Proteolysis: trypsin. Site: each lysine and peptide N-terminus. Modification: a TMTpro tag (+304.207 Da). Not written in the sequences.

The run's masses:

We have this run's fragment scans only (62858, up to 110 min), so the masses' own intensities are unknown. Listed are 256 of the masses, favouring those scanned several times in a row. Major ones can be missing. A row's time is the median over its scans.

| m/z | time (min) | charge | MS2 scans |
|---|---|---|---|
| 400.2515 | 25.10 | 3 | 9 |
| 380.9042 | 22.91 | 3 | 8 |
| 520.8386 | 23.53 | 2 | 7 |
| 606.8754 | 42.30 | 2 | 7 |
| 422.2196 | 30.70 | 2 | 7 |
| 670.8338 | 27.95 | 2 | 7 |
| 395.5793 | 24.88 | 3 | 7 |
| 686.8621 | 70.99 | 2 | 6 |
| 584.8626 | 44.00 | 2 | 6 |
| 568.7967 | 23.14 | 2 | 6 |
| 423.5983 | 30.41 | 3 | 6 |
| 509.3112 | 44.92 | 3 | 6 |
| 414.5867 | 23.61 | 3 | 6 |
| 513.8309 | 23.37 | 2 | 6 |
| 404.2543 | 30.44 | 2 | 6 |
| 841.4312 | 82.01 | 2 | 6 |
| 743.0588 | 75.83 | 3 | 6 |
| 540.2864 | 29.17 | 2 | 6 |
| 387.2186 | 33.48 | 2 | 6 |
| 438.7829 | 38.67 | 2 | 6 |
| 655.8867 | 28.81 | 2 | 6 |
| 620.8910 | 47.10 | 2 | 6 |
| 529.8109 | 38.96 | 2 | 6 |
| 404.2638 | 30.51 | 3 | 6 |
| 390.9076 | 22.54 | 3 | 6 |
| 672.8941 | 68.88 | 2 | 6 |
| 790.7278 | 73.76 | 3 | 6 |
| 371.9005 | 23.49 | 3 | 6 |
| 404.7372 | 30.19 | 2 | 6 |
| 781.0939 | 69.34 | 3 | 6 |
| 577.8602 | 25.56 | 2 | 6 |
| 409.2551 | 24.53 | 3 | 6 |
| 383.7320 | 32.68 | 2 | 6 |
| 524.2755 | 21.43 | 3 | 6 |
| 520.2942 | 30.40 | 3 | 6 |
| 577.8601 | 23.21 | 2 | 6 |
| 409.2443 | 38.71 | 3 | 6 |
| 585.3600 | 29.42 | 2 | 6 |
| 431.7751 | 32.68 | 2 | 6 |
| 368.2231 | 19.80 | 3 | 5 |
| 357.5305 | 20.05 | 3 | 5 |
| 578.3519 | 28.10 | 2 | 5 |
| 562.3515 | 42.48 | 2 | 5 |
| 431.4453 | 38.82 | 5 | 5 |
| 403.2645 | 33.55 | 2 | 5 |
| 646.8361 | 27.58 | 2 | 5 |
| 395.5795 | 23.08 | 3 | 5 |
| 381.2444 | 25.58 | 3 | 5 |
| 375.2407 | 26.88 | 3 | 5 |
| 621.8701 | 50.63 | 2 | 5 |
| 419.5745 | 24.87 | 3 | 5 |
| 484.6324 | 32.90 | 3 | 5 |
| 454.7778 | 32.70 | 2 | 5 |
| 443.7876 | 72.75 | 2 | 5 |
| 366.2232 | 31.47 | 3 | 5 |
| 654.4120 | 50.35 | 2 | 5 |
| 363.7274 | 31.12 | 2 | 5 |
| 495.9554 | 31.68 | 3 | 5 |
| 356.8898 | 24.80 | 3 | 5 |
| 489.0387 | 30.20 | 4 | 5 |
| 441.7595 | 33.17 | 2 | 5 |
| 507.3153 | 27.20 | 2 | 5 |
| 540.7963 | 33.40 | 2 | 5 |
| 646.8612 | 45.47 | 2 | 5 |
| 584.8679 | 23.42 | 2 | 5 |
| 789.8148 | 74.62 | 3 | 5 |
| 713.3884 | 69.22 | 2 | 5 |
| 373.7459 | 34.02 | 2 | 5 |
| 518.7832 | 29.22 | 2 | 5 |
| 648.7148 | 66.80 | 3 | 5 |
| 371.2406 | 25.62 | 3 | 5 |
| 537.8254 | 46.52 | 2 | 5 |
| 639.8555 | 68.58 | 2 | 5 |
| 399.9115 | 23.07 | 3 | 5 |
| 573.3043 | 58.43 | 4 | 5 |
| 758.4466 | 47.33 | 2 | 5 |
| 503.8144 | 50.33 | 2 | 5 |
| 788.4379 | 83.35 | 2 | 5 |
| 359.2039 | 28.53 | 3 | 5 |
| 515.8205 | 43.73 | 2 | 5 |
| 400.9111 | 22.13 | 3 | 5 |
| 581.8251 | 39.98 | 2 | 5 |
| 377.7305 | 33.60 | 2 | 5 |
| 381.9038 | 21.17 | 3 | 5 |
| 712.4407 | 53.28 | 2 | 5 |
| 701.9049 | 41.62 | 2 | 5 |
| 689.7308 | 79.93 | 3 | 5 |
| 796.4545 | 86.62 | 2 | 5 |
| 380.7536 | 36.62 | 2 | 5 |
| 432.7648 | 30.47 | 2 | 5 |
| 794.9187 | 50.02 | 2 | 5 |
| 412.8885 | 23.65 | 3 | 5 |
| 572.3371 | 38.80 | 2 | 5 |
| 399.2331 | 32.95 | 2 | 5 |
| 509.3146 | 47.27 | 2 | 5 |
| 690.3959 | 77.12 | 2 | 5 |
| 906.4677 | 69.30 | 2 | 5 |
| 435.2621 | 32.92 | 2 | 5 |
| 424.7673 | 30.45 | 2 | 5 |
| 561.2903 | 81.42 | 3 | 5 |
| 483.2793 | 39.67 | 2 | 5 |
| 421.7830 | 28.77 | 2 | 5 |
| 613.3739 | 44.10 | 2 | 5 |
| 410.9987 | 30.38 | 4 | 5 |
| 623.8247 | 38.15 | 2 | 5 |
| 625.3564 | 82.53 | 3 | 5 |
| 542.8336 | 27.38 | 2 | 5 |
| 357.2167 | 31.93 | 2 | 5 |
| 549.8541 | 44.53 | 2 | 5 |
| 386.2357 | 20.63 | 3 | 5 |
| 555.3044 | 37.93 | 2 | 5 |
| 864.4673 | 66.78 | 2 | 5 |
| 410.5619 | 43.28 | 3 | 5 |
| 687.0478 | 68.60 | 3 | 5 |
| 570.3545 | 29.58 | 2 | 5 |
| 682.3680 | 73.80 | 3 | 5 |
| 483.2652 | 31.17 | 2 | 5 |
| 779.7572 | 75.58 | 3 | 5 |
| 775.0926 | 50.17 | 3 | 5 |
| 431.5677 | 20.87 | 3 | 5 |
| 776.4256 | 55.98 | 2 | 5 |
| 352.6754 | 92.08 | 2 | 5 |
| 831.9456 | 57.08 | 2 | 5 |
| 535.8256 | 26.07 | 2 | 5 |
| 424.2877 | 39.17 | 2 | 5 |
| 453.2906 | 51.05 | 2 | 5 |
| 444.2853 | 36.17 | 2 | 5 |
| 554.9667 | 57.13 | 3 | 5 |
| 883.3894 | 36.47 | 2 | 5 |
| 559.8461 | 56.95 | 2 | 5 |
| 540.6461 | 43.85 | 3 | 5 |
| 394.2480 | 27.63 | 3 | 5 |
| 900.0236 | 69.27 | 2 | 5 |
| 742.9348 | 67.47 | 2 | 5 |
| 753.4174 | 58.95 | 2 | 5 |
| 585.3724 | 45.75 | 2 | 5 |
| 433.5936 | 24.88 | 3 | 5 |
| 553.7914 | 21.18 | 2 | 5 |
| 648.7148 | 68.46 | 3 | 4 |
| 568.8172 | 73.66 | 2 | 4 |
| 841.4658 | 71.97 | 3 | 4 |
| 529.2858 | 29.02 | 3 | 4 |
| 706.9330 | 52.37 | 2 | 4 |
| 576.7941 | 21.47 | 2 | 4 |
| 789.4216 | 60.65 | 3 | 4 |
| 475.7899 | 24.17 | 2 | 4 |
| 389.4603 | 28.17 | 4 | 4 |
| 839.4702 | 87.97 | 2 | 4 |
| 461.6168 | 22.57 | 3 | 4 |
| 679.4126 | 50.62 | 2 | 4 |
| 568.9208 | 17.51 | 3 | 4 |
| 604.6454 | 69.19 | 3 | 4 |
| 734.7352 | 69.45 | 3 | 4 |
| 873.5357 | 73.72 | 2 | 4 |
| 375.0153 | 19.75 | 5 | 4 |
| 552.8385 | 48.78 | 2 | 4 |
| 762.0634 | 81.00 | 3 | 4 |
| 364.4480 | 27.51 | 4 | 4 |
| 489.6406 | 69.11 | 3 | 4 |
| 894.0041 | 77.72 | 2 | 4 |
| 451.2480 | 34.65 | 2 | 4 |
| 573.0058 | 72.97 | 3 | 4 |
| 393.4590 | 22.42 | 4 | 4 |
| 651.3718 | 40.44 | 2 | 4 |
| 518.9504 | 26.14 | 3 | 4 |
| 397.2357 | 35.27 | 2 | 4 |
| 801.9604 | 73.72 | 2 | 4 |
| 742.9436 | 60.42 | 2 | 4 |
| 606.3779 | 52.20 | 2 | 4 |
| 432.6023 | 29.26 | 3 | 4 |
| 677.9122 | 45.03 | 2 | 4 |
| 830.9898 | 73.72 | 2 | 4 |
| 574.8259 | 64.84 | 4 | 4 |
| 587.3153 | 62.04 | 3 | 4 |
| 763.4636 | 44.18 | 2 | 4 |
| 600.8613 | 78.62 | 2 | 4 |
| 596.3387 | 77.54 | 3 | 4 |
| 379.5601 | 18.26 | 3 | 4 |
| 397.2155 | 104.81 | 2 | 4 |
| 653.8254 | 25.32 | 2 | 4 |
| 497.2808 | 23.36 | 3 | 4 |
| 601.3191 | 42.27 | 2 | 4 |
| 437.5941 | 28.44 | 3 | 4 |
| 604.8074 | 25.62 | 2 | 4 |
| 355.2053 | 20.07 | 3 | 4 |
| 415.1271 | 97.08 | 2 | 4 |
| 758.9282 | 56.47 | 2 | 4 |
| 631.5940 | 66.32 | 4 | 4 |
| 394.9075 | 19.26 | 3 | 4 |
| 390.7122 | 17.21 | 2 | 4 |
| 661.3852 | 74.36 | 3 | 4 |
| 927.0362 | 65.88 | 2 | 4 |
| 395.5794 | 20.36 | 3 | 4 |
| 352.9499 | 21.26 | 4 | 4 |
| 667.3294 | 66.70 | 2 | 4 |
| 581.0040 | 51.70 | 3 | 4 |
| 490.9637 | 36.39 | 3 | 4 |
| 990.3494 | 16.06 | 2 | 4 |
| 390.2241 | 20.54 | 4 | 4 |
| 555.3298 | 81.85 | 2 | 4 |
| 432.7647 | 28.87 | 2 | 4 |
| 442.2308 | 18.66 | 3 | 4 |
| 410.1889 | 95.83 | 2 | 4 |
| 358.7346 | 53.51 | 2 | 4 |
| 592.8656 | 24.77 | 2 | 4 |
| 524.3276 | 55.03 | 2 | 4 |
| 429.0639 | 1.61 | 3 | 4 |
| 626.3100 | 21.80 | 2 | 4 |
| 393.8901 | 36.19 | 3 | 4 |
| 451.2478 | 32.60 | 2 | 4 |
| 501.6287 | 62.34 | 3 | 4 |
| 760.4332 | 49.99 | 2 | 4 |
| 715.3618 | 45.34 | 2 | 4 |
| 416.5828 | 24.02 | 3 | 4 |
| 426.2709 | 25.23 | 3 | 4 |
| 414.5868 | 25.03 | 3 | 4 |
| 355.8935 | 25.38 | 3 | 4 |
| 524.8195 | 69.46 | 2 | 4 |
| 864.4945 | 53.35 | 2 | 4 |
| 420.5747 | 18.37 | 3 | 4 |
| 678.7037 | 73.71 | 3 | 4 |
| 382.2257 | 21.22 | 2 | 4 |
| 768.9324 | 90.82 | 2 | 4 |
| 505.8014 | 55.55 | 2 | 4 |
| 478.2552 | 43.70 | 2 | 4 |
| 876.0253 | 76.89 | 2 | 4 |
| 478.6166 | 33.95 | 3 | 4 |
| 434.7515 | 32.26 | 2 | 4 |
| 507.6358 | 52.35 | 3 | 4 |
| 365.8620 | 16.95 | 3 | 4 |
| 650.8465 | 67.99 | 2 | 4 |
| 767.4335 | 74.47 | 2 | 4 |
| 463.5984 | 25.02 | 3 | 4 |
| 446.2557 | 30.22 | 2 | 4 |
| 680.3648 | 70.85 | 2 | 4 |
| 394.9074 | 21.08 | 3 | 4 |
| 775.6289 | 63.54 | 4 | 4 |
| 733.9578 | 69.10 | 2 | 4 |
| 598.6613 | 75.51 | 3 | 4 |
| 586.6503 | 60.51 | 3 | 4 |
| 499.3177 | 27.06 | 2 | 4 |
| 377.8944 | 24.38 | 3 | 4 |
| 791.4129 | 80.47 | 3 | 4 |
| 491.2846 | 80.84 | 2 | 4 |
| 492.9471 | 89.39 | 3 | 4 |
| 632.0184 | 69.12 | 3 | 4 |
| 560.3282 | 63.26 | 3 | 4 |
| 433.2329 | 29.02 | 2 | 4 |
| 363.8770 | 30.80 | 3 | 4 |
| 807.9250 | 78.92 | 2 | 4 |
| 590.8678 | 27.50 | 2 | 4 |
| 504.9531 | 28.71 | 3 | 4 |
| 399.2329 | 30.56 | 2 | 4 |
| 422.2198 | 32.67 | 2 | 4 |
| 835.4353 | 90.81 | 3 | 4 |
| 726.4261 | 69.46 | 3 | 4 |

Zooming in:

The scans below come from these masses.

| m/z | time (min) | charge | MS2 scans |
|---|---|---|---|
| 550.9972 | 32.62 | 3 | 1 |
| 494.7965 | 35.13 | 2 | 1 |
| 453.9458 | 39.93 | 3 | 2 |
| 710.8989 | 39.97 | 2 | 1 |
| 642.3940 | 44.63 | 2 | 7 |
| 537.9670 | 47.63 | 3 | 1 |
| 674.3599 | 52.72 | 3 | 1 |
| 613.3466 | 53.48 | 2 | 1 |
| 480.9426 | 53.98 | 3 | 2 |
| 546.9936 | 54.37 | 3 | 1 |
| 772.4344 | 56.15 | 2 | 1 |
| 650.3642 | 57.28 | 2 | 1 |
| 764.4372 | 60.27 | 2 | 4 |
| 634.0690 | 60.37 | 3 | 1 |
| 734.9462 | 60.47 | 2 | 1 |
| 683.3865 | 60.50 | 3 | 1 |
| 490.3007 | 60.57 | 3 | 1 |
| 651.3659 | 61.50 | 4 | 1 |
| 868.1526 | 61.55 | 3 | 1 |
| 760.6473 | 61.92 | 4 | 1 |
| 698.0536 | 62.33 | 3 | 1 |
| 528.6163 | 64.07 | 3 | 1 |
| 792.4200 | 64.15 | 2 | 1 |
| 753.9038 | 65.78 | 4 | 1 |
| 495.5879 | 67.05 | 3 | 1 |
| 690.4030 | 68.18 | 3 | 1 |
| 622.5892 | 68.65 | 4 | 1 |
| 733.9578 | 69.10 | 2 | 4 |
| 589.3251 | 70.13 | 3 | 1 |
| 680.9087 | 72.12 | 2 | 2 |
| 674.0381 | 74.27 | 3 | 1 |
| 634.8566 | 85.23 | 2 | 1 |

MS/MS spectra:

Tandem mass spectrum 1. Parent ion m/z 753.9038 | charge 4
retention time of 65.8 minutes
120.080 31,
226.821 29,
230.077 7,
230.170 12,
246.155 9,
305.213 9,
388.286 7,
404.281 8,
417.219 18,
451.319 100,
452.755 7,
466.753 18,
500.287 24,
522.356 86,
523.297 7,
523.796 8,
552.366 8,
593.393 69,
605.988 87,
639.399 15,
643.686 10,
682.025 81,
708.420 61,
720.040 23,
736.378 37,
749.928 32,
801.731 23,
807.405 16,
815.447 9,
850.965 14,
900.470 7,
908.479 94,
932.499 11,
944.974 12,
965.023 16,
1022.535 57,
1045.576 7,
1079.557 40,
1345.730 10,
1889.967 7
What it could be:
#1 KYRPETDMADLDNFDAAK: confident, 99%
Identified fragments:
y1: 451.32
y2: 522.36
y3: 593.39
y4: 708.42
b7^2+: 749.93
b7^3+: 500.29
b8^2+: 815.45
b9^2+: 850.97
b10^2+: 908.48
b10^3+: 605.99
b11^2+: 965.02
b11^3+: 643.69
b12^2+: 1022.54
b12^3+: 682.03
b13^2+: 1079.56
b13^3+: 720.04
b15^3+: 807.41
internal DN: 230.08
imm F: 120.08
whole tag: 305.21
Likely also present: TTDNPVLVGTGMESTK, 3+, precursor 753.41. Ions: y2 552.37, y3 639.40, b4 736.38, b6 932.50, b7 1045.58

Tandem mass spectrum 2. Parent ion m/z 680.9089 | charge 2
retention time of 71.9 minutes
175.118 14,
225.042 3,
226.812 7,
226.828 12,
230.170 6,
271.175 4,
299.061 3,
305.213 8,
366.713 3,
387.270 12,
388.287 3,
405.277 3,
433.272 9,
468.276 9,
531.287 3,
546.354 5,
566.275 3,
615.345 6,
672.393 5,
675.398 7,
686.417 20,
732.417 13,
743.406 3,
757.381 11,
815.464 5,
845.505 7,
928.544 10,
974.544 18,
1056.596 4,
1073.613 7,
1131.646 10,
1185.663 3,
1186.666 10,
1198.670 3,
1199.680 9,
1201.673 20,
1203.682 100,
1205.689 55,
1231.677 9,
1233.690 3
What it could be:
#1 QLEGLEVLR: confident, 99%
Identified fragments:
y1: 175.12
y3: 387.27
y6: 686.42
y7: 815.46
y8: 928.54
b1: 433.27
b2: 546.35
b3: 675.40
b4: 732.42
b5: 845.51
b6: 974.54
b7: 1073.61
y2-NH3: 271.18
b7-NH3: 1056.60
a1: 405.28
precursor-NH3^2+: 672.39
whole tag: 305.21

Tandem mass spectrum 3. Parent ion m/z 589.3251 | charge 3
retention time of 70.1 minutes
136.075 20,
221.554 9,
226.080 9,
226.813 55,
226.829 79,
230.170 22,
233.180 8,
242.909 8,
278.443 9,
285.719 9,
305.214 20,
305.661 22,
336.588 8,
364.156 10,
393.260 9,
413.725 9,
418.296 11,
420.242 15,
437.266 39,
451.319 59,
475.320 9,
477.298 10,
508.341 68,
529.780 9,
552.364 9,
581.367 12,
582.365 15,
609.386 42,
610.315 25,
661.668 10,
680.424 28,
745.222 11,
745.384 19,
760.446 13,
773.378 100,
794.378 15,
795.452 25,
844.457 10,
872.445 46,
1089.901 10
What it could be:
#1 DW(+3.99)YVVDATGK: fairly confident, 90%
Identified fragments:
y1: 451.32
y2: 508.34
y3: 609.39
y4: 680.42
y5: 795.45
b1: 420.24
b2: 610.32
b3: 773.38
b4: 872.45
a3: 745.38
a4: 844.46
imm Y: 136.08
whole tag: 305.21

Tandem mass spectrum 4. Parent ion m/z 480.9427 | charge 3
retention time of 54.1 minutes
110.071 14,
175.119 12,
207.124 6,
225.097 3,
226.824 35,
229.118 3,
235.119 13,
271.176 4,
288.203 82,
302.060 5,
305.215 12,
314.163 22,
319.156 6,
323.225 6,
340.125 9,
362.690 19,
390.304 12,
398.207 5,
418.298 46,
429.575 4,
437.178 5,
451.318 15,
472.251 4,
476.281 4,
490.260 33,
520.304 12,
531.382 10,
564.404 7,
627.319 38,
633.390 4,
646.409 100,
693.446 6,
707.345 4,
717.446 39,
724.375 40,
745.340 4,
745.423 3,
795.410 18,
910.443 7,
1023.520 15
What it could be:
#1 ILDAPHSDLR: confident, 99%
Identified fragments:
y1: 175.12
y2: 288.20
y4: 490.26
y5: 627.32
y5^2+: 314.16
y6: 724.38
y6^2+: 362.69
y7: 795.41
y7^2+: 398.21
y8: 910.44
y9: 1023.52
b1: 418.30
b2: 531.38
b3: 646.41
b4: 717.45
b6^2+: 476.28
y2-NH3: 271.18
y4-H2O: 472.25
y6-NH3: 707.35
a1: 390.30
internal PH-CO: 207.12
internal HS: 225.10
internal LD: 229.12
internal PH: 235.12
internal HSD: 340.13
internal PHSD: 437.18
imm H: 110.07
whole tag: 305.22

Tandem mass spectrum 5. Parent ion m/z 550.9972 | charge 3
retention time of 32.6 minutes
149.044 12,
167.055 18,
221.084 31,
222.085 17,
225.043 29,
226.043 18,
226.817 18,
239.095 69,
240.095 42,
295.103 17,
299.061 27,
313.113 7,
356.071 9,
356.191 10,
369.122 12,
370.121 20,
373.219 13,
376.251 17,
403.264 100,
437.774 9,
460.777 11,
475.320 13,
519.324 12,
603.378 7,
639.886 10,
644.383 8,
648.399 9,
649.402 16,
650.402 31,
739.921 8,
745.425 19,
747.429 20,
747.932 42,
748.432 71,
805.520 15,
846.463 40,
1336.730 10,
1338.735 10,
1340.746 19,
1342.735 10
What it could be:
#1 AVQQN(+0.98)KPTR: confident, 99%
Identified fragments:
y3: 373.22
y4: 805.52
y4^2+: 403.26
y5^2+: 460.78
b1: 376.25
b2: 475.32
b3: 603.38
b5: 846.46
b6^2+: 639.89
y3-NH3: 356.19

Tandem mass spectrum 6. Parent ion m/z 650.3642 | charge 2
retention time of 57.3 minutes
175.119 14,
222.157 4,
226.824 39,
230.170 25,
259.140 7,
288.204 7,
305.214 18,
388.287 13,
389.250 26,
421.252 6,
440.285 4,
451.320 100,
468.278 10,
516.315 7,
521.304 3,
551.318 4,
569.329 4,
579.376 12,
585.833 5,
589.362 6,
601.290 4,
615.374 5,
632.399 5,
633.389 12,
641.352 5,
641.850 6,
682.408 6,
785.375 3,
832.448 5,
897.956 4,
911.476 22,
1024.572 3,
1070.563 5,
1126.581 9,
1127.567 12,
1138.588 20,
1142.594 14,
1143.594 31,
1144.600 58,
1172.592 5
What it could be:
#1 YTINDITR: confident, 98%
Identified fragments:
y1: 175.12
y3: 389.25
y7: 832.45
b1: 468.28
b2: 569.33
b3: 682.41
b5: 911.48
b6: 1024.57
y2-NH3: 259.14
y5-NH3: 601.29
b2-H2O: 551.32
a1: 440.29
precursor-H2O^2+: 641.35
precursor-NH3^2+: 641.85
whole tag: 305.21

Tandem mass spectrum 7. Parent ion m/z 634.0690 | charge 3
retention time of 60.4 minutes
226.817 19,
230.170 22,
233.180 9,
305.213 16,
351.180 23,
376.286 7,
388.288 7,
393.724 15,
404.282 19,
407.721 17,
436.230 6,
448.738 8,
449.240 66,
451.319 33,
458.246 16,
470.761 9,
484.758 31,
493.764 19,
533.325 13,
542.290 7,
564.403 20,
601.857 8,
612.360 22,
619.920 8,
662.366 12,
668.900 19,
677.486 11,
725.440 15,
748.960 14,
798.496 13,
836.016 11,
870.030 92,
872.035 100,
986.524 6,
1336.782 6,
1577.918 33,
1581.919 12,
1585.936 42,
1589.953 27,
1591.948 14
What it could be:
#1 VEEKEILK: confident, 99%
Identified fragments:
y1: 451.32
y2: 564.40
y3: 677.49
y5^2+: 619.92
y7^2+: 748.96
b1: 404.28
b2: 533.33
b3: 662.37
b5^2+: 612.36
b6: 1336.78
b6^2+: 668.90
b7^2+: 725.44
a1: 376.29
whole tag: 305.21

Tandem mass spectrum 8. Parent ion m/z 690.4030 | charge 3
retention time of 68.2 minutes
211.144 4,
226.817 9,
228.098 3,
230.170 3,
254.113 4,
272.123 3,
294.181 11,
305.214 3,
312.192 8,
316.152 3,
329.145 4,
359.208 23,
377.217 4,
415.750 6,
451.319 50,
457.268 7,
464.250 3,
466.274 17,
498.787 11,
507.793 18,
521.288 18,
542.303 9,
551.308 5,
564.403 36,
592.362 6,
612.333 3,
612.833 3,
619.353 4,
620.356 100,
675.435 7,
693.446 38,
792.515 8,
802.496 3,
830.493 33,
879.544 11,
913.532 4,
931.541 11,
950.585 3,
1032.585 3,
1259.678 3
What it could be:
#1 SEVPLTTSASVEIK: confident, 99%
Identified fragments:
y1: 451.32
y2: 564.40
y3: 693.45
y4: 792.52
y5: 879.54
y6: 950.59
b2: 521.29
b3: 620.36
b5: 830.49
b6: 931.54
b7: 1032.59
y3-H2O: 675.44
b6-H2O: 913.53
b10-H2O: 1259.68
a3: 592.36
a5: 802.50
internal PL: 211.14
internal PLT-H2O: 294.18
internal PLT: 312.19
internal SVE: 316.15
whole tag: 305.21

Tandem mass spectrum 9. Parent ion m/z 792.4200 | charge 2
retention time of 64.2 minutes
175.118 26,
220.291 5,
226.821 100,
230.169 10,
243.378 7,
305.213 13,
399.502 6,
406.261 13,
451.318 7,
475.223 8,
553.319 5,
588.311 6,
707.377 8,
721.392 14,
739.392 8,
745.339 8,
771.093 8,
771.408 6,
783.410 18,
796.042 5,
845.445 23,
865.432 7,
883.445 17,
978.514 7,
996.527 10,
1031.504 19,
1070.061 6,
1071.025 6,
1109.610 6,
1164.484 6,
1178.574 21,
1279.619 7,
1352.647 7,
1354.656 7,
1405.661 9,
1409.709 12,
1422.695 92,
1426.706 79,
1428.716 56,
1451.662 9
What it could be:
#1 TFGEGSLLGQDR: confident, 99%
Identified fragments:
y1: 175.12
y4: 475.22
y5: 588.31
y8: 845.45
y10: 1031.50
y11: 1178.57
b1: 406.26
b4: 739.39
b6: 883.45
b7: 996.53
b8: 1109.61
b11: 1409.71
b6-H2O: 865.43
b7-H2O: 978.51
precursor-H2O^2+: 783.41
whole tag: 305.21

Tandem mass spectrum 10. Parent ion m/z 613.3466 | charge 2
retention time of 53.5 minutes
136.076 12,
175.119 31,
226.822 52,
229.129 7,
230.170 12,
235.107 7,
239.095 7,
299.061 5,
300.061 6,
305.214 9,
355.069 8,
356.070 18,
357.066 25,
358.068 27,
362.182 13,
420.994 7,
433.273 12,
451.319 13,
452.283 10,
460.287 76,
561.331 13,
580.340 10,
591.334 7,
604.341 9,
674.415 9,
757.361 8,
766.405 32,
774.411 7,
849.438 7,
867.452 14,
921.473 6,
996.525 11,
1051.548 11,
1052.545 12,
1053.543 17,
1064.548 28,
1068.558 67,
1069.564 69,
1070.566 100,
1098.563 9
What it could be:
#1 FQADTLAR: confident, 99%
Identified fragments:
y1: 175.12
y4: 460.29
y7: 774.41
b1: 452.28
b2: 580.34
b4: 766.41
b5: 867.45
y2-NH3: 229.13
b5-H2O: 849.44
precursor-H2O^2+: 604.34
whole tag: 305.21

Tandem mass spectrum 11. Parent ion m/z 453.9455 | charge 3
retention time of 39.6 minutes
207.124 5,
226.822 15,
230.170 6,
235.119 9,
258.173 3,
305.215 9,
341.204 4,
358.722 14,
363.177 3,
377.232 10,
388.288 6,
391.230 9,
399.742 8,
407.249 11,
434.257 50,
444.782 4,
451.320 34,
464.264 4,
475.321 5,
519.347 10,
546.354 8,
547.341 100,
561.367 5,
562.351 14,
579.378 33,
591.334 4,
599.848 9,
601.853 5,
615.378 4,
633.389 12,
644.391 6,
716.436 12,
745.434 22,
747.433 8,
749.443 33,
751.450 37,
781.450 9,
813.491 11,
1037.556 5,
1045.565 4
What it could be:
#1 ELPHGAK: confident, 98%
Identified fragments:
y1: 451.32
y3: 579.38
y4: 716.44
y4^2+: 358.72
y5: 813.49
y5^2+: 407.25
b1: 434.26
b2: 547.34
b3: 644.39
b4: 781.45
b4^2+: 391.23
y3-H2O: 561.37
y3-NH3: 562.35
a2: 519.35
internal PH-CO: 207.12
internal PH: 235.12
internal PHGA: 363.18
whole tag: 305.22

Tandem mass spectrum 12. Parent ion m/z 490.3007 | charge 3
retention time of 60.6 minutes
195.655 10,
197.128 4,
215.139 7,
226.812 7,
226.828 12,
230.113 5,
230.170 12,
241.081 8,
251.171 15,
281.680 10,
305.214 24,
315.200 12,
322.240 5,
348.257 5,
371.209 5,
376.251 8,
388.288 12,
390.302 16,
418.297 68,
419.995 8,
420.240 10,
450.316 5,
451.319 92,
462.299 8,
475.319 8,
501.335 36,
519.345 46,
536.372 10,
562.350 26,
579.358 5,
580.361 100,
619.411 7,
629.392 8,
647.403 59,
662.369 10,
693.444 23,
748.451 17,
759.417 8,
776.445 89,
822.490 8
What it could be:
#1 ITQELEK: confident, 99%
Identified fragments:
y1: 451.32
y2: 580.36
y3: 693.44
y4: 822.49
b1: 418.30
b2: 519.35
b3: 647.40
b4: 776.45
y2-H2O: 562.35
y2-H2O^2+: 281.68
b2-H2O: 501.34
b3-H2O: 629.39
b4-NH3: 759.42
a1: 390.30
a3: 619.41
a4: 748.45
internal TQ: 230.11
whole tag: 305.21

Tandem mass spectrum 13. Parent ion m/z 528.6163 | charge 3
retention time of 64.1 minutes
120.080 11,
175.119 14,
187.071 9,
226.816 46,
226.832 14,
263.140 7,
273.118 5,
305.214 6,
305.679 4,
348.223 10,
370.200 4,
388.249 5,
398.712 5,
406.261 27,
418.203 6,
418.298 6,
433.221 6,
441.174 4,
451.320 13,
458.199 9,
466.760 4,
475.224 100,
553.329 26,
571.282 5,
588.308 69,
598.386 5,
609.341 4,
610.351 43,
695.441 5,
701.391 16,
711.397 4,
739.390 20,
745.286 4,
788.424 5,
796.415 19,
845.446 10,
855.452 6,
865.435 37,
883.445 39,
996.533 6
Same neutral mass as scan 9, in a different charge state and at about the same time. The peaks in common include scan 9's b1, b4, b6, b7, y1, y4, y5 and y8.
What it could be:
#1 TFGEGSLLGQDR: confident, 99%
Identified fragments:
y1: 175.12
y3: 418.20
y4: 475.22
y5: 588.31
y6: 701.39
y7: 788.42
y8: 845.45
b1: 406.26
b2: 553.33
b3: 610.35
b4: 739.39
b5: 796.42
b6: 883.45
b7: 996.53
y2-NH3: 273.12
y4-NH3: 458.20
y5-NH3: 571.28
b6-H2O: 865.44
a4: 711.40
a6: 855.45
internal GE: 187.07
imm F: 120.08
whole tag: 305.21

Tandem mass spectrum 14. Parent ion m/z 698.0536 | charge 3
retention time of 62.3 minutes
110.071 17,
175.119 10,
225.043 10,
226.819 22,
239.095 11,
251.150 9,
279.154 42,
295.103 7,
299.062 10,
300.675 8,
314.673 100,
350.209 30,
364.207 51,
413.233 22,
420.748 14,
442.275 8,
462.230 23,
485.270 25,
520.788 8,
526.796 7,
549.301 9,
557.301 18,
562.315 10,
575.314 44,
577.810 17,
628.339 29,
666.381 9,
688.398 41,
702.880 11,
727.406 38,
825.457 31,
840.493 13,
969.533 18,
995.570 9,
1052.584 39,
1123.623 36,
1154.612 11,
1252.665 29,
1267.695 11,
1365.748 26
What it could be:
#1 HDAVLEAGGLHIIGTER: confident, 99%
Identified fragments:
y1: 175.12
y4: 462.23
y5: 575.31
y6: 688.40
y7: 825.46
y7^2+: 413.23
y9: 995.57
y10: 1052.58
y10^2+: 526.80
y11: 1123.62
y11^2+: 562.32
y12: 1252.67
y13: 1365.75
b1: 442.28
b2: 557.30
b2^2+: 279.15
b3: 628.34
b3^2+: 314.67
b4: 727.41
b4^2+: 364.21
b5: 840.49
b5^2+: 420.75
b6: 969.53
b6^2+: 485.27
b7^2+: 520.79
b8^2+: 549.30
b9: 1154.61
b9^2+: 577.81
b10: 1267.70
b11^2+: 702.88
internal LH: 251.15
imm H: 110.07

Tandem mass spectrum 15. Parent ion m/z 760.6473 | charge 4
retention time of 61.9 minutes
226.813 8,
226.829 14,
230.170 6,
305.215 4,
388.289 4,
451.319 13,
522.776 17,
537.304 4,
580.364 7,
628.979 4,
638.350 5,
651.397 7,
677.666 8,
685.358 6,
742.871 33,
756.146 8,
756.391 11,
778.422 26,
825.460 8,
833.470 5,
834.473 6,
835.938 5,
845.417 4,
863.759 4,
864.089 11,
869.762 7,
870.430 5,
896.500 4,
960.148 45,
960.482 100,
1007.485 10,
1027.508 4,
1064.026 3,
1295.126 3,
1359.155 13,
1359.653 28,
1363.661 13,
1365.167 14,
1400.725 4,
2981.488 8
What it could be:
#1 TMTSYRPVEDGFRGELASSAEK: confident, 99%
Identified fragments:
y1: 451.32
y2: 580.36
y3: 651.40
y5: 825.46
y6: 896.50
y12^2+: 778.42
y13^2+: 835.94
b2: 537.30
b3: 638.35
b6^2+: 522.78
b9^2+: 685.36
b10^2+: 742.87
b15^3+: 677.67
b21^2+: 1295.13
b21^3+: 863.76
b5-H2O: 870.43
b6-NH3: 1027.51
b15-NH3^2+: 1007.49
b16-NH3^2+: 1064.03
precursor-H2O^4+: 756.15
precursor-NH3^4+: 756.39
whole tag: 305.22
b21^3+ iso1: 864.09

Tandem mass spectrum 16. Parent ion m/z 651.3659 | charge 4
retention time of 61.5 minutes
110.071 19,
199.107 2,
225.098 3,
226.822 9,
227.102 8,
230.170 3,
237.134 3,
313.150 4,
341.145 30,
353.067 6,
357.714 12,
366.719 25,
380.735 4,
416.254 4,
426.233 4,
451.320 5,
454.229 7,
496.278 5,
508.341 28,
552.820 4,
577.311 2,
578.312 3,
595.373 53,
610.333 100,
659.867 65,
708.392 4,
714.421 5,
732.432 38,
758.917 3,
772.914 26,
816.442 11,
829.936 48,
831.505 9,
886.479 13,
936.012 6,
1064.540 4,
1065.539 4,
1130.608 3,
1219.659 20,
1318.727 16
What it could be:
#1 RGIEGSSLDVPENIVHSGK: confident, 99%
Identified fragments:
y1: 451.32
y2: 508.34
y3: 595.37
y4: 732.43
y4^2+: 366.72
y5: 831.51
y5^2+: 416.25
b4^2+: 380.74
b7^2+: 496.28
b8^2+: 552.82
b9: 1219.66
b9^2+: 610.33
b10: 1318.73
b10^2+: 659.87
b11^2+: 708.39
b12^2+: 772.91
b13^2+: 829.94
b14^2+: 886.48
b15^2+: 936.01
y4-H2O: 714.42
y4-H2O^2+: 357.71
internal PE-CO: 199.11
internal HS: 225.10
internal PE: 227.10
internal VH: 237.13
internal PEN: 341.15
internal PENI: 454.23
imm H: 110.07

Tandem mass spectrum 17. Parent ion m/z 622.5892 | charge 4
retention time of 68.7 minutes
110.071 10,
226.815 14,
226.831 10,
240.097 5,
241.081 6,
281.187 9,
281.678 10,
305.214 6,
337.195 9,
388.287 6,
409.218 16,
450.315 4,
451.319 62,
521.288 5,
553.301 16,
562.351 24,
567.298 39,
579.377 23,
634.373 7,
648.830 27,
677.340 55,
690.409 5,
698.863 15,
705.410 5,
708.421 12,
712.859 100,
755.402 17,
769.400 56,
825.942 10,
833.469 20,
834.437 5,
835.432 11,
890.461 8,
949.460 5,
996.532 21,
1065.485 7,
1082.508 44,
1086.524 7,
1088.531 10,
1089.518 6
What it could be:
#1 SELAQYHYGALLEEQK: confident, 99%
Identified fragments:
y1: 451.32
y2: 579.38
y3: 708.42
b2: 521.29
b3: 634.37
b4: 705.41
b5: 833.47
b6: 996.53
b7^2+: 567.30
b8^2+: 648.83
b9^2+: 677.34
b10^2+: 712.86
b11^2+: 769.40
b12^2+: 825.94
b13^2+: 890.46
y2-NH3: 562.35
y2-NH3^2+: 281.68
y3-H2O: 690.41
imm H: 110.07
whole tag: 305.21

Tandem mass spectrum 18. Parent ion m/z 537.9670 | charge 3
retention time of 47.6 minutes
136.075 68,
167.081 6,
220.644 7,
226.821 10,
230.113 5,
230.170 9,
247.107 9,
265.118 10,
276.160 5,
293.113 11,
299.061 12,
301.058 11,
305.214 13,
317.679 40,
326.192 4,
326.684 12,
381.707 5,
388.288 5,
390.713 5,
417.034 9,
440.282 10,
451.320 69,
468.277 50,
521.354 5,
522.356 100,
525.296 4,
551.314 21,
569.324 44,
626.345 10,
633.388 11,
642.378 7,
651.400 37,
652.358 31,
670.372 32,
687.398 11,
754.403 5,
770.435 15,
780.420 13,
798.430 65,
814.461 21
What it could be:
#1 YTTQYEAK: confident, 99%
Identified fragments:
y1: 451.32
y2: 522.36
y3: 651.40
y4: 814.46
b1: 468.28
b2: 569.32
b3: 670.37
b4: 798.43
y3-H2O: 633.39
b2-H2O: 551.31
b3-H2O: 652.36
b4-H2O: 780.42
a1: 440.28
a3: 642.38
a4: 770.44
internal TQ: 230.11
internal YE-CO: 265.12
internal YE: 293.11
imm Y: 136.08
whole tag: 305.21

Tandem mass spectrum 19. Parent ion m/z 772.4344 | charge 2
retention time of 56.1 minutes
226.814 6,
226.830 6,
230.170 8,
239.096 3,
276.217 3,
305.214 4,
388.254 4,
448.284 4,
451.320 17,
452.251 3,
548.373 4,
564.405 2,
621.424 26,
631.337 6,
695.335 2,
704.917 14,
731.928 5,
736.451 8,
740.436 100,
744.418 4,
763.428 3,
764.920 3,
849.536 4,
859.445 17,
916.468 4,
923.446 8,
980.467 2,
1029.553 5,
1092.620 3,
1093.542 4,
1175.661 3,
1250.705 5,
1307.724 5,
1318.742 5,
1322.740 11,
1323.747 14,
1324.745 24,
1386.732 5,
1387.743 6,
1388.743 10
What it could be:
#1 M(+15.99)NELDGIK: confident, 99%
Identified fragments:
y1: 451.32
y2: 564.41
y3: 621.42
y4: 736.45
y5: 849.54
y7: 1092.62
b1: 452.25
b3: 695.34
b5: 923.45
b6: 980.47
b7: 1093.54
b3-CH4SO: 631.34
b4-CH4SO: 744.42
b5-CH4SO: 859.45
b6-CH4SO: 916.47
b7-CH4SO: 1029.55
precursor-CH4SO^2+: 740.44
precursor-H2O^2+: 763.43
whole tag: 305.21

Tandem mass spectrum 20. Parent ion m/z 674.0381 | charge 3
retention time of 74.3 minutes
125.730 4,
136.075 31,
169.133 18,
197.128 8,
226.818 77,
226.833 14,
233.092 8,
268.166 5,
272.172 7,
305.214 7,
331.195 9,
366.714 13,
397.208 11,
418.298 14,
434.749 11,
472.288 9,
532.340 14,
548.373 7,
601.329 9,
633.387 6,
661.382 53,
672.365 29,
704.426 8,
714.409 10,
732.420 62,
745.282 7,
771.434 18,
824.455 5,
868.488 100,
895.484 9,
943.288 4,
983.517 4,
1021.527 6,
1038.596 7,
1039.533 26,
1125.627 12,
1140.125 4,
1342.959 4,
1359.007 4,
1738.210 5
What it could be:
#1 LNEAYSGLPVAEVTPR: confident, 99%
Identified fragments:
y2: 272.17
y4: 472.29
y5: 601.33
y6: 672.37
y7: 771.43
y8: 868.49
y8^2+: 434.75
y10: 1038.60
y11: 1125.63
b1: 418.30
b2: 532.34
b3: 661.38
b4: 732.42
b5: 895.48
b7: 1039.53
b4-H2O: 714.41
b7-H2O: 1021.53
a3: 633.39
a4: 704.43
internal PV-CO: 169.13
internal PV: 197.13
internal GLP: 268.17
internal PVAE: 397.21
imm Y: 136.08
whole tag: 305.21

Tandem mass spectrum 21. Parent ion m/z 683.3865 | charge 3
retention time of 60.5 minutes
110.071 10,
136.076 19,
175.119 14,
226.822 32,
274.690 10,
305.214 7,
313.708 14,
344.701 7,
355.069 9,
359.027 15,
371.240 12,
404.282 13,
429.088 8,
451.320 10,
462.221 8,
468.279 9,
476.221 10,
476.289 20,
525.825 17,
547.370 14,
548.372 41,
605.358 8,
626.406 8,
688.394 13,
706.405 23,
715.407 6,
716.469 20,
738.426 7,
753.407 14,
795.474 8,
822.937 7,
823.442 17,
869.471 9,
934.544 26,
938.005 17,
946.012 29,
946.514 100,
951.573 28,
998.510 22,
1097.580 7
What it could be:
#1 VGGSTYQ(+0.98)VPVEVRPVR: confident, 99%
Identified fragments:
y1: 175.12
y3: 371.24
y5: 626.41
y5^2+: 313.71
y8: 951.57
y8^2+: 476.29
y9^2+: 525.83
y15^2+: 822.94
b1: 404.28
b4: 605.36
b5: 706.41
b6: 869.47
b7: 998.51
b8: 1097.58
y6-NH3: 738.43
y8-NH3: 934.54
b5-H2O: 688.39
imm Y: 136.08
whole tag: 305.21

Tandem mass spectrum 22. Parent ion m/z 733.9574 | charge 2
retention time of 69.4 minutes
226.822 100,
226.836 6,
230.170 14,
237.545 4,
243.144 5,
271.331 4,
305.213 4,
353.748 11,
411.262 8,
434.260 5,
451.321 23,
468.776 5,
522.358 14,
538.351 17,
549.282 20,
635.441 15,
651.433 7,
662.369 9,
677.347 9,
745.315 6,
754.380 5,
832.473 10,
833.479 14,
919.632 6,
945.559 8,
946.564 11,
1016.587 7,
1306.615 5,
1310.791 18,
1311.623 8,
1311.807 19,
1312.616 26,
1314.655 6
What it could be:
#1 EDLAVLAK: confident, 99%
Identified fragments:
y1: 451.32
y2: 522.36
y3: 635.44
b1: 434.26
b2: 549.28
b3: 662.37
b5: 832.47
b6: 945.56
b7: 1016.59
whole tag: 305.21

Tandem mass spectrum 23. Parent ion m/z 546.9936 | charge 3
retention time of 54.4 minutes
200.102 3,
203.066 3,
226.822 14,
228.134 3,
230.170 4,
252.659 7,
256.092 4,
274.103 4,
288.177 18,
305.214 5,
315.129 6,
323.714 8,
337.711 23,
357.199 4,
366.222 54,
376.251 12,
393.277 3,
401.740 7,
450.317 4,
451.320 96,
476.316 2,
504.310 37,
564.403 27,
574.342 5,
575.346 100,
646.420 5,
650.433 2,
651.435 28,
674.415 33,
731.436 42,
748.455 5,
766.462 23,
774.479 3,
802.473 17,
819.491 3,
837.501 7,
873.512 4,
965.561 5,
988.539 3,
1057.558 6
What it could be:
#1 AQAVGAADSLK: confident, 99%
Identified fragments:
y1: 451.32
y2: 564.40
y3: 651.44
y4: 766.46
y5: 837.50
y7: 965.56
b1: 376.25
b2: 504.31
b3: 575.35
b4: 674.42
b5: 731.44
b6: 802.47
b7: 873.51
b8: 988.54
y4-H2O: 748.46
y5-H2O: 819.49
b9-H2O: 1057.56
a2: 476.32
a4: 646.42
a6: 774.48
internal QA: 200.10
internal DS: 203.07
internal AVG: 228.13
internal ADS-H2O: 256.09
internal ADS: 274.10
internal GAAD: 315.13
whole tag: 305.21

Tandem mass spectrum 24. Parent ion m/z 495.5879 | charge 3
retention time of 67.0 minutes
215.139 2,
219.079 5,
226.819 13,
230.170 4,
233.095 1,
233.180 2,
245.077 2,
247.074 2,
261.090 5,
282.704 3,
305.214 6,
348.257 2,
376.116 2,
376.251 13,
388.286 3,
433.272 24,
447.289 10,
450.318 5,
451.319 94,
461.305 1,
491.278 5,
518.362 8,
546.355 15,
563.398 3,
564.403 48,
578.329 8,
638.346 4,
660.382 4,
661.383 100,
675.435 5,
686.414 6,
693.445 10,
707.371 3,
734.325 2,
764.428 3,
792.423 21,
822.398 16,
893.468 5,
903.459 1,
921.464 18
What it could be:
#1 ADFIDQMANR: fairly confident, 90%
Identified fragments:
y6: 734.33
b1: 376.25
b2: 491.28
b3: 638.35
a1: 348.26
whole tag: 305.21
Likely also present: AGIDMELK, 3+, precursor 495.63. Ions: b2 433.27, y1 451.32, b3 546.36, y2 564.40, b4 661.38, y3 693.45, b5 792.42, b6 921.46

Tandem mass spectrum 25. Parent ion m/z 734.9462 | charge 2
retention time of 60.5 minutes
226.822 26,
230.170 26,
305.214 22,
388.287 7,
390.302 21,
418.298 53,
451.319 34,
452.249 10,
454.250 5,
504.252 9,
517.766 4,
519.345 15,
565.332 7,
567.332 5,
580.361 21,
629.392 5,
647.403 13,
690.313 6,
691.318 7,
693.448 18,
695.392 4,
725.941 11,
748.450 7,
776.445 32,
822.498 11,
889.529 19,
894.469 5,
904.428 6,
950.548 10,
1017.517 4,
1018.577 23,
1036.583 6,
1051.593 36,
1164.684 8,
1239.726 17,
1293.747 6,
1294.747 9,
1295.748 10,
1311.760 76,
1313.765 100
Same neutral mass as scan 12, at another charge and at about the same time. Shared peaks include that scan's b1, b2, b3, b4, y1, y2 and y3.
What it could be:
#1 ITQELEK: confident, 99%
Identified fragments:
y1: 451.32
y2: 580.36
y3: 693.45
y5: 950.55
y6: 1051.59
b1: 418.30
b2: 519.35
b3: 647.40
b4: 776.45
b5: 889.53
b6: 1018.58
b3-H2O: 629.39
a1: 390.30
a4: 748.45
precursor-H2O^2+: 725.94
whole tag: 305.21

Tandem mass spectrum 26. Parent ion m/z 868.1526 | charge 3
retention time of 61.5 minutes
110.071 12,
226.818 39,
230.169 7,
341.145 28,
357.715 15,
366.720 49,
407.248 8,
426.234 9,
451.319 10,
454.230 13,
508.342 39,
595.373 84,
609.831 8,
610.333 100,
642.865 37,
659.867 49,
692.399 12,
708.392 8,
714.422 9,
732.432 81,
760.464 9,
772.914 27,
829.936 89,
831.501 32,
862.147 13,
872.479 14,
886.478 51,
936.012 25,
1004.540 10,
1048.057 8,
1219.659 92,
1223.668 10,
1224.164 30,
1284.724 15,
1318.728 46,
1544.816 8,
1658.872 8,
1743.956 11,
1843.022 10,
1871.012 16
Same neutral mass as scan 16, at another charge and at about the same time. Shared peaks include that scan's b14^2+, b15^2+, y1, y2, y3, y4, y4^2+ and y5.
What it could be:
#1 RGIEGSSLDVPENIVHSGK: confident, 99%
Identified fragments:
y1: 451.32
y2: 508.34
y3: 595.37
y4: 732.43
y4^2+: 366.72
y5: 831.50
y9: 1284.72
y9^2+: 642.87
y10^2+: 692.40
b4: 760.46
b9: 1219.66
b9^2+: 610.33
b10: 1318.73
b10^2+: 659.87
b11^2+: 708.39
b12: 1544.82
b12^2+: 772.91
b13: 1658.87
b13^2+: 829.94
b14^2+: 886.48
b15: 1871.01
b15^2+: 936.01
b16^2+: 1004.54
b17^2+: 1048.06
y4-H2O: 714.42
y4-H2O^2+: 357.72
y5-H2O^2+: 407.25
a15: 1843.02
precursor-H2O^3+: 862.15
internal PEN: 341.15
internal PENI: 454.23
imm H: 110.07

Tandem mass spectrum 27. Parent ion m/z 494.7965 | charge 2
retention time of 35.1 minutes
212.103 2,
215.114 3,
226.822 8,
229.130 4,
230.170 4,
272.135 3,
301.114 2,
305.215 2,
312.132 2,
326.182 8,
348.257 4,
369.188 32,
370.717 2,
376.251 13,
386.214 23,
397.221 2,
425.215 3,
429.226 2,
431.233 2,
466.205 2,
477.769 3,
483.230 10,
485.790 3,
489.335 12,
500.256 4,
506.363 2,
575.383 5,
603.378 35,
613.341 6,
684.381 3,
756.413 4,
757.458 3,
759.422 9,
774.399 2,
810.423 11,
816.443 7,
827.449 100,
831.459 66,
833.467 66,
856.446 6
What it could be:
#1 ALNPGGR: confident, 98%
Identified fragments:
y4: 386.21
y5: 500.26
y6: 613.34
b1: 376.25
b2: 489.34
b3: 603.38
b5: 757.46
y2-NH3: 215.11
y3-NH3: 272.14
y4-NH3: 369.19
y5-NH3: 483.23
a1: 348.26
a3: 575.38
precursor-H2O^2+: 485.79
internal PGG: 212.10
whole tag: 305.22

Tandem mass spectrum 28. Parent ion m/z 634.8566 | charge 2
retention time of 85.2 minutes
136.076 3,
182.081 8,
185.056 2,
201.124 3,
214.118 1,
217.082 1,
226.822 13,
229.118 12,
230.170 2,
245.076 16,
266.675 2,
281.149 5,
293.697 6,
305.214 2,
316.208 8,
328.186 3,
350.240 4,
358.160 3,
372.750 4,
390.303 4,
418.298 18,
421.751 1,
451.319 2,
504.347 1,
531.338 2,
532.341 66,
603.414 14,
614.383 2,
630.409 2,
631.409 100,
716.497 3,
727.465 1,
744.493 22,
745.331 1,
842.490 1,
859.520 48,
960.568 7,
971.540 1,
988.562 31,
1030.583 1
What it could be:
#1 INVLDEVY: confident, 99%
Identified fragments:
y1: 182.08
y2: 281.15
b1: 418.30
b2: 532.34
b3: 631.41
b4: 744.49
b5: 859.52
b6: 988.56
b3-NH3: 614.38
b4-NH3: 727.47
b5-NH3: 842.49
b6-NH3: 971.54
a1: 390.30
a2: 504.35
a3: 603.41
a4: 716.50
a6: 960.57
internal LD-CO: 201.12
internal NV: 214.12
internal DE-CO: 217.08
internal LD: 229.12
internal DE: 245.08
internal VLD: 328.19
internal LDE: 358.16
imm Y: 136.08
whole tag: 305.21

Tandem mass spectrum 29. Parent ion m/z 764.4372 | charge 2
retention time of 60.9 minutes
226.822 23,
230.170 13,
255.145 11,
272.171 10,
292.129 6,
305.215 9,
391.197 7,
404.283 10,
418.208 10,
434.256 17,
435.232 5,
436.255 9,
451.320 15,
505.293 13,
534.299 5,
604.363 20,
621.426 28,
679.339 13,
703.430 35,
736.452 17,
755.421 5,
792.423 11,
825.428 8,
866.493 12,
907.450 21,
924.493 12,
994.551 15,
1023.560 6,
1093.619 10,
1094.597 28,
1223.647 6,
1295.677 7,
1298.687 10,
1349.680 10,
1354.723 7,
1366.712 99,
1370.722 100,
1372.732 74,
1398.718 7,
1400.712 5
Compared with scan 19, the neutral mass is about 15.99 Da lighter. Recurring here: that scan's y1, y3 and y4. Moved by the same mass: that scan's b1 to 436.26, b3 to 679.34, b5 to 907.45.
What it could be:
#1 MNELDGIK: confident, 99%
Identified fragments:
y1: 451.32
y3: 621.43
y4: 736.45
b1: 436.26
b3: 679.34
b4: 792.42
b5: 907.45
whole tag: 305.22
Likely also present: EAVVYQVYPR, 2+, precursor 764.43. Ions: y2 272.17, y3 435.23, b2 505.29, y4 534.30, b3 604.36, b4 703.43, y6 825.43, b5 866.49, y7 924.49, b6 994.55, y8 1023.56, b7 1093.62, y9 1094.60

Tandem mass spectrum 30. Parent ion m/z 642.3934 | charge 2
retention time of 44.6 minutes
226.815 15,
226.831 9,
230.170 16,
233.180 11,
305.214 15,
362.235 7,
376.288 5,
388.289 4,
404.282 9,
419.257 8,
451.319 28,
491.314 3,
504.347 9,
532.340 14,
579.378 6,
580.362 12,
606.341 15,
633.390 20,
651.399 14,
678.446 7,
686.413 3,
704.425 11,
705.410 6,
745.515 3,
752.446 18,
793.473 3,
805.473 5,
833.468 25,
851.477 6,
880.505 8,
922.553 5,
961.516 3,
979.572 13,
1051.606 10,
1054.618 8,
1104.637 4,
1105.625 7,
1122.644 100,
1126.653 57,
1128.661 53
What it could be:
#1 GGITAEK: confident, 99%
Identified fragments:
y1: 451.32
y2: 580.36
y3: 651.40
y4: 752.45
y6: 922.55
b1: 362.24
b2: 419.26
b3: 532.34
b4: 633.39
b5: 704.43
b6: 833.47
b5-H2O: 686.41
a3: 504.35
a6: 805.47
whole tag: 305.21

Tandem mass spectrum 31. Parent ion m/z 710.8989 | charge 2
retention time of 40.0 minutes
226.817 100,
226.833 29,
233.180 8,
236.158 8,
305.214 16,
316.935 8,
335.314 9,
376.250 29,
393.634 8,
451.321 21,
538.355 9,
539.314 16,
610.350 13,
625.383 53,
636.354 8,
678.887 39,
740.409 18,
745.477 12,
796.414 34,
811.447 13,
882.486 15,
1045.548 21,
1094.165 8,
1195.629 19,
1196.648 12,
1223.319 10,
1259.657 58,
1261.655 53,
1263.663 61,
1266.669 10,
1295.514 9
What it could be:
#1 AYAADSSK: confident, 99%
Identified fragments:
y1: 451.32
y2: 538.36
y3: 625.38
y4: 740.41
y5: 811.45
y6: 882.49
y7: 1045.55
b1: 376.25
b2: 539.31
b3: 610.35
b5: 796.41
whole tag: 305.21

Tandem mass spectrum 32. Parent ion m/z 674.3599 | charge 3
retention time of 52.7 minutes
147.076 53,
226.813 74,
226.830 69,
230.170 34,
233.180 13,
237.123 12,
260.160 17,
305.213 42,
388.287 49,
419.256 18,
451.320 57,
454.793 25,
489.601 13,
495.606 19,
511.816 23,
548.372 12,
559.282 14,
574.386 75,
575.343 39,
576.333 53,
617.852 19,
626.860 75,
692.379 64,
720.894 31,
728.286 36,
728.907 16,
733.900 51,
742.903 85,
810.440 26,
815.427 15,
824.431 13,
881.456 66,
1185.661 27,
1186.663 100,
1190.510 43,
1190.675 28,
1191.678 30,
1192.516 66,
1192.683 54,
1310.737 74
What it could be:
#1 NGKNETMTYNIQ: confident, 99%
Identified fragments:
y1: 147.08
y2: 260.16
b1: 419.26
b3^2+: 454.79
b4^2+: 511.82
b5^2+: 576.33
b6^2+: 626.86
b7^2+: 692.38
b8^2+: 742.90
b9^2+: 824.43
b10^2+: 881.46
b6-H2O^2+: 617.85
b8-H2O^2+: 733.90
b9-H2O^2+: 815.43
whole tag: 305.21

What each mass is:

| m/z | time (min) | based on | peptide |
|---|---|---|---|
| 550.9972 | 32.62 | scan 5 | AVQQN(+0.98)KPTR |
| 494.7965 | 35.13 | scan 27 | ALNPGGR |
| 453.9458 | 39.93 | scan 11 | ELPHGAK |
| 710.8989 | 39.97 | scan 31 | AYAADSSK |
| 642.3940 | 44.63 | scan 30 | GGITAEK |
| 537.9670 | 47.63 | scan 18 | YTTQYEAK |
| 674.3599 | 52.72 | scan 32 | NGKNETMTYNIQ |
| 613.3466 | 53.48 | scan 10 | FQADTLAR |
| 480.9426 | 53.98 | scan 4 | ILDAPHSDLR |
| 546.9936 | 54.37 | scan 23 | AQAVGAADSLK |
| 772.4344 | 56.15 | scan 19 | M(+15.99)NELDGIK |
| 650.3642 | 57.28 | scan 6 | YTINDITR |
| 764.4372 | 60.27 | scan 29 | MNELDGIK |
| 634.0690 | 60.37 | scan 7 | VEEKEILK |
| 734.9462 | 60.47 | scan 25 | ITQELEK |
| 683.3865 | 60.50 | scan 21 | VGGSTYQ(+0.98)VPVEVRPVR |
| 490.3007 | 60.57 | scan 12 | ITQELEK |
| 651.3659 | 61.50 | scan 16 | RGIEGSSLDVPENIVHSGK |
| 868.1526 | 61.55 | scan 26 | RGIEGSSLDVPENIVHSGK |
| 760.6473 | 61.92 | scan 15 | TMTSYRPVEDGFRGELASSAEK |
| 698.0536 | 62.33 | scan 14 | HDAVLEAGGLHIIGTER |
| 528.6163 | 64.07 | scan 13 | TFGEGSLLGQDR |
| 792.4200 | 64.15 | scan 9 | TFGEGSLLGQDR |
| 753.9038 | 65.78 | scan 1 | KYRPETDMADLDNFDAAK |
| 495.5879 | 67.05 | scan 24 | ADFIDQMANR |
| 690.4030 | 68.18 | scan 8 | SEVPLTTSASVEIK |
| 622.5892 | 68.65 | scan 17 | SELAQYHYGALLEEQK |
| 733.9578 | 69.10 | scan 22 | EDLAVLAK |
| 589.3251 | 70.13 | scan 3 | DW(+3.99)YVVDATGK |
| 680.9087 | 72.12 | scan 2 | QLEGLEVLR |
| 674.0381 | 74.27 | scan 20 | LNEAYSGLPVAEVTPR |
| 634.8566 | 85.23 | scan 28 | INVLDEVY |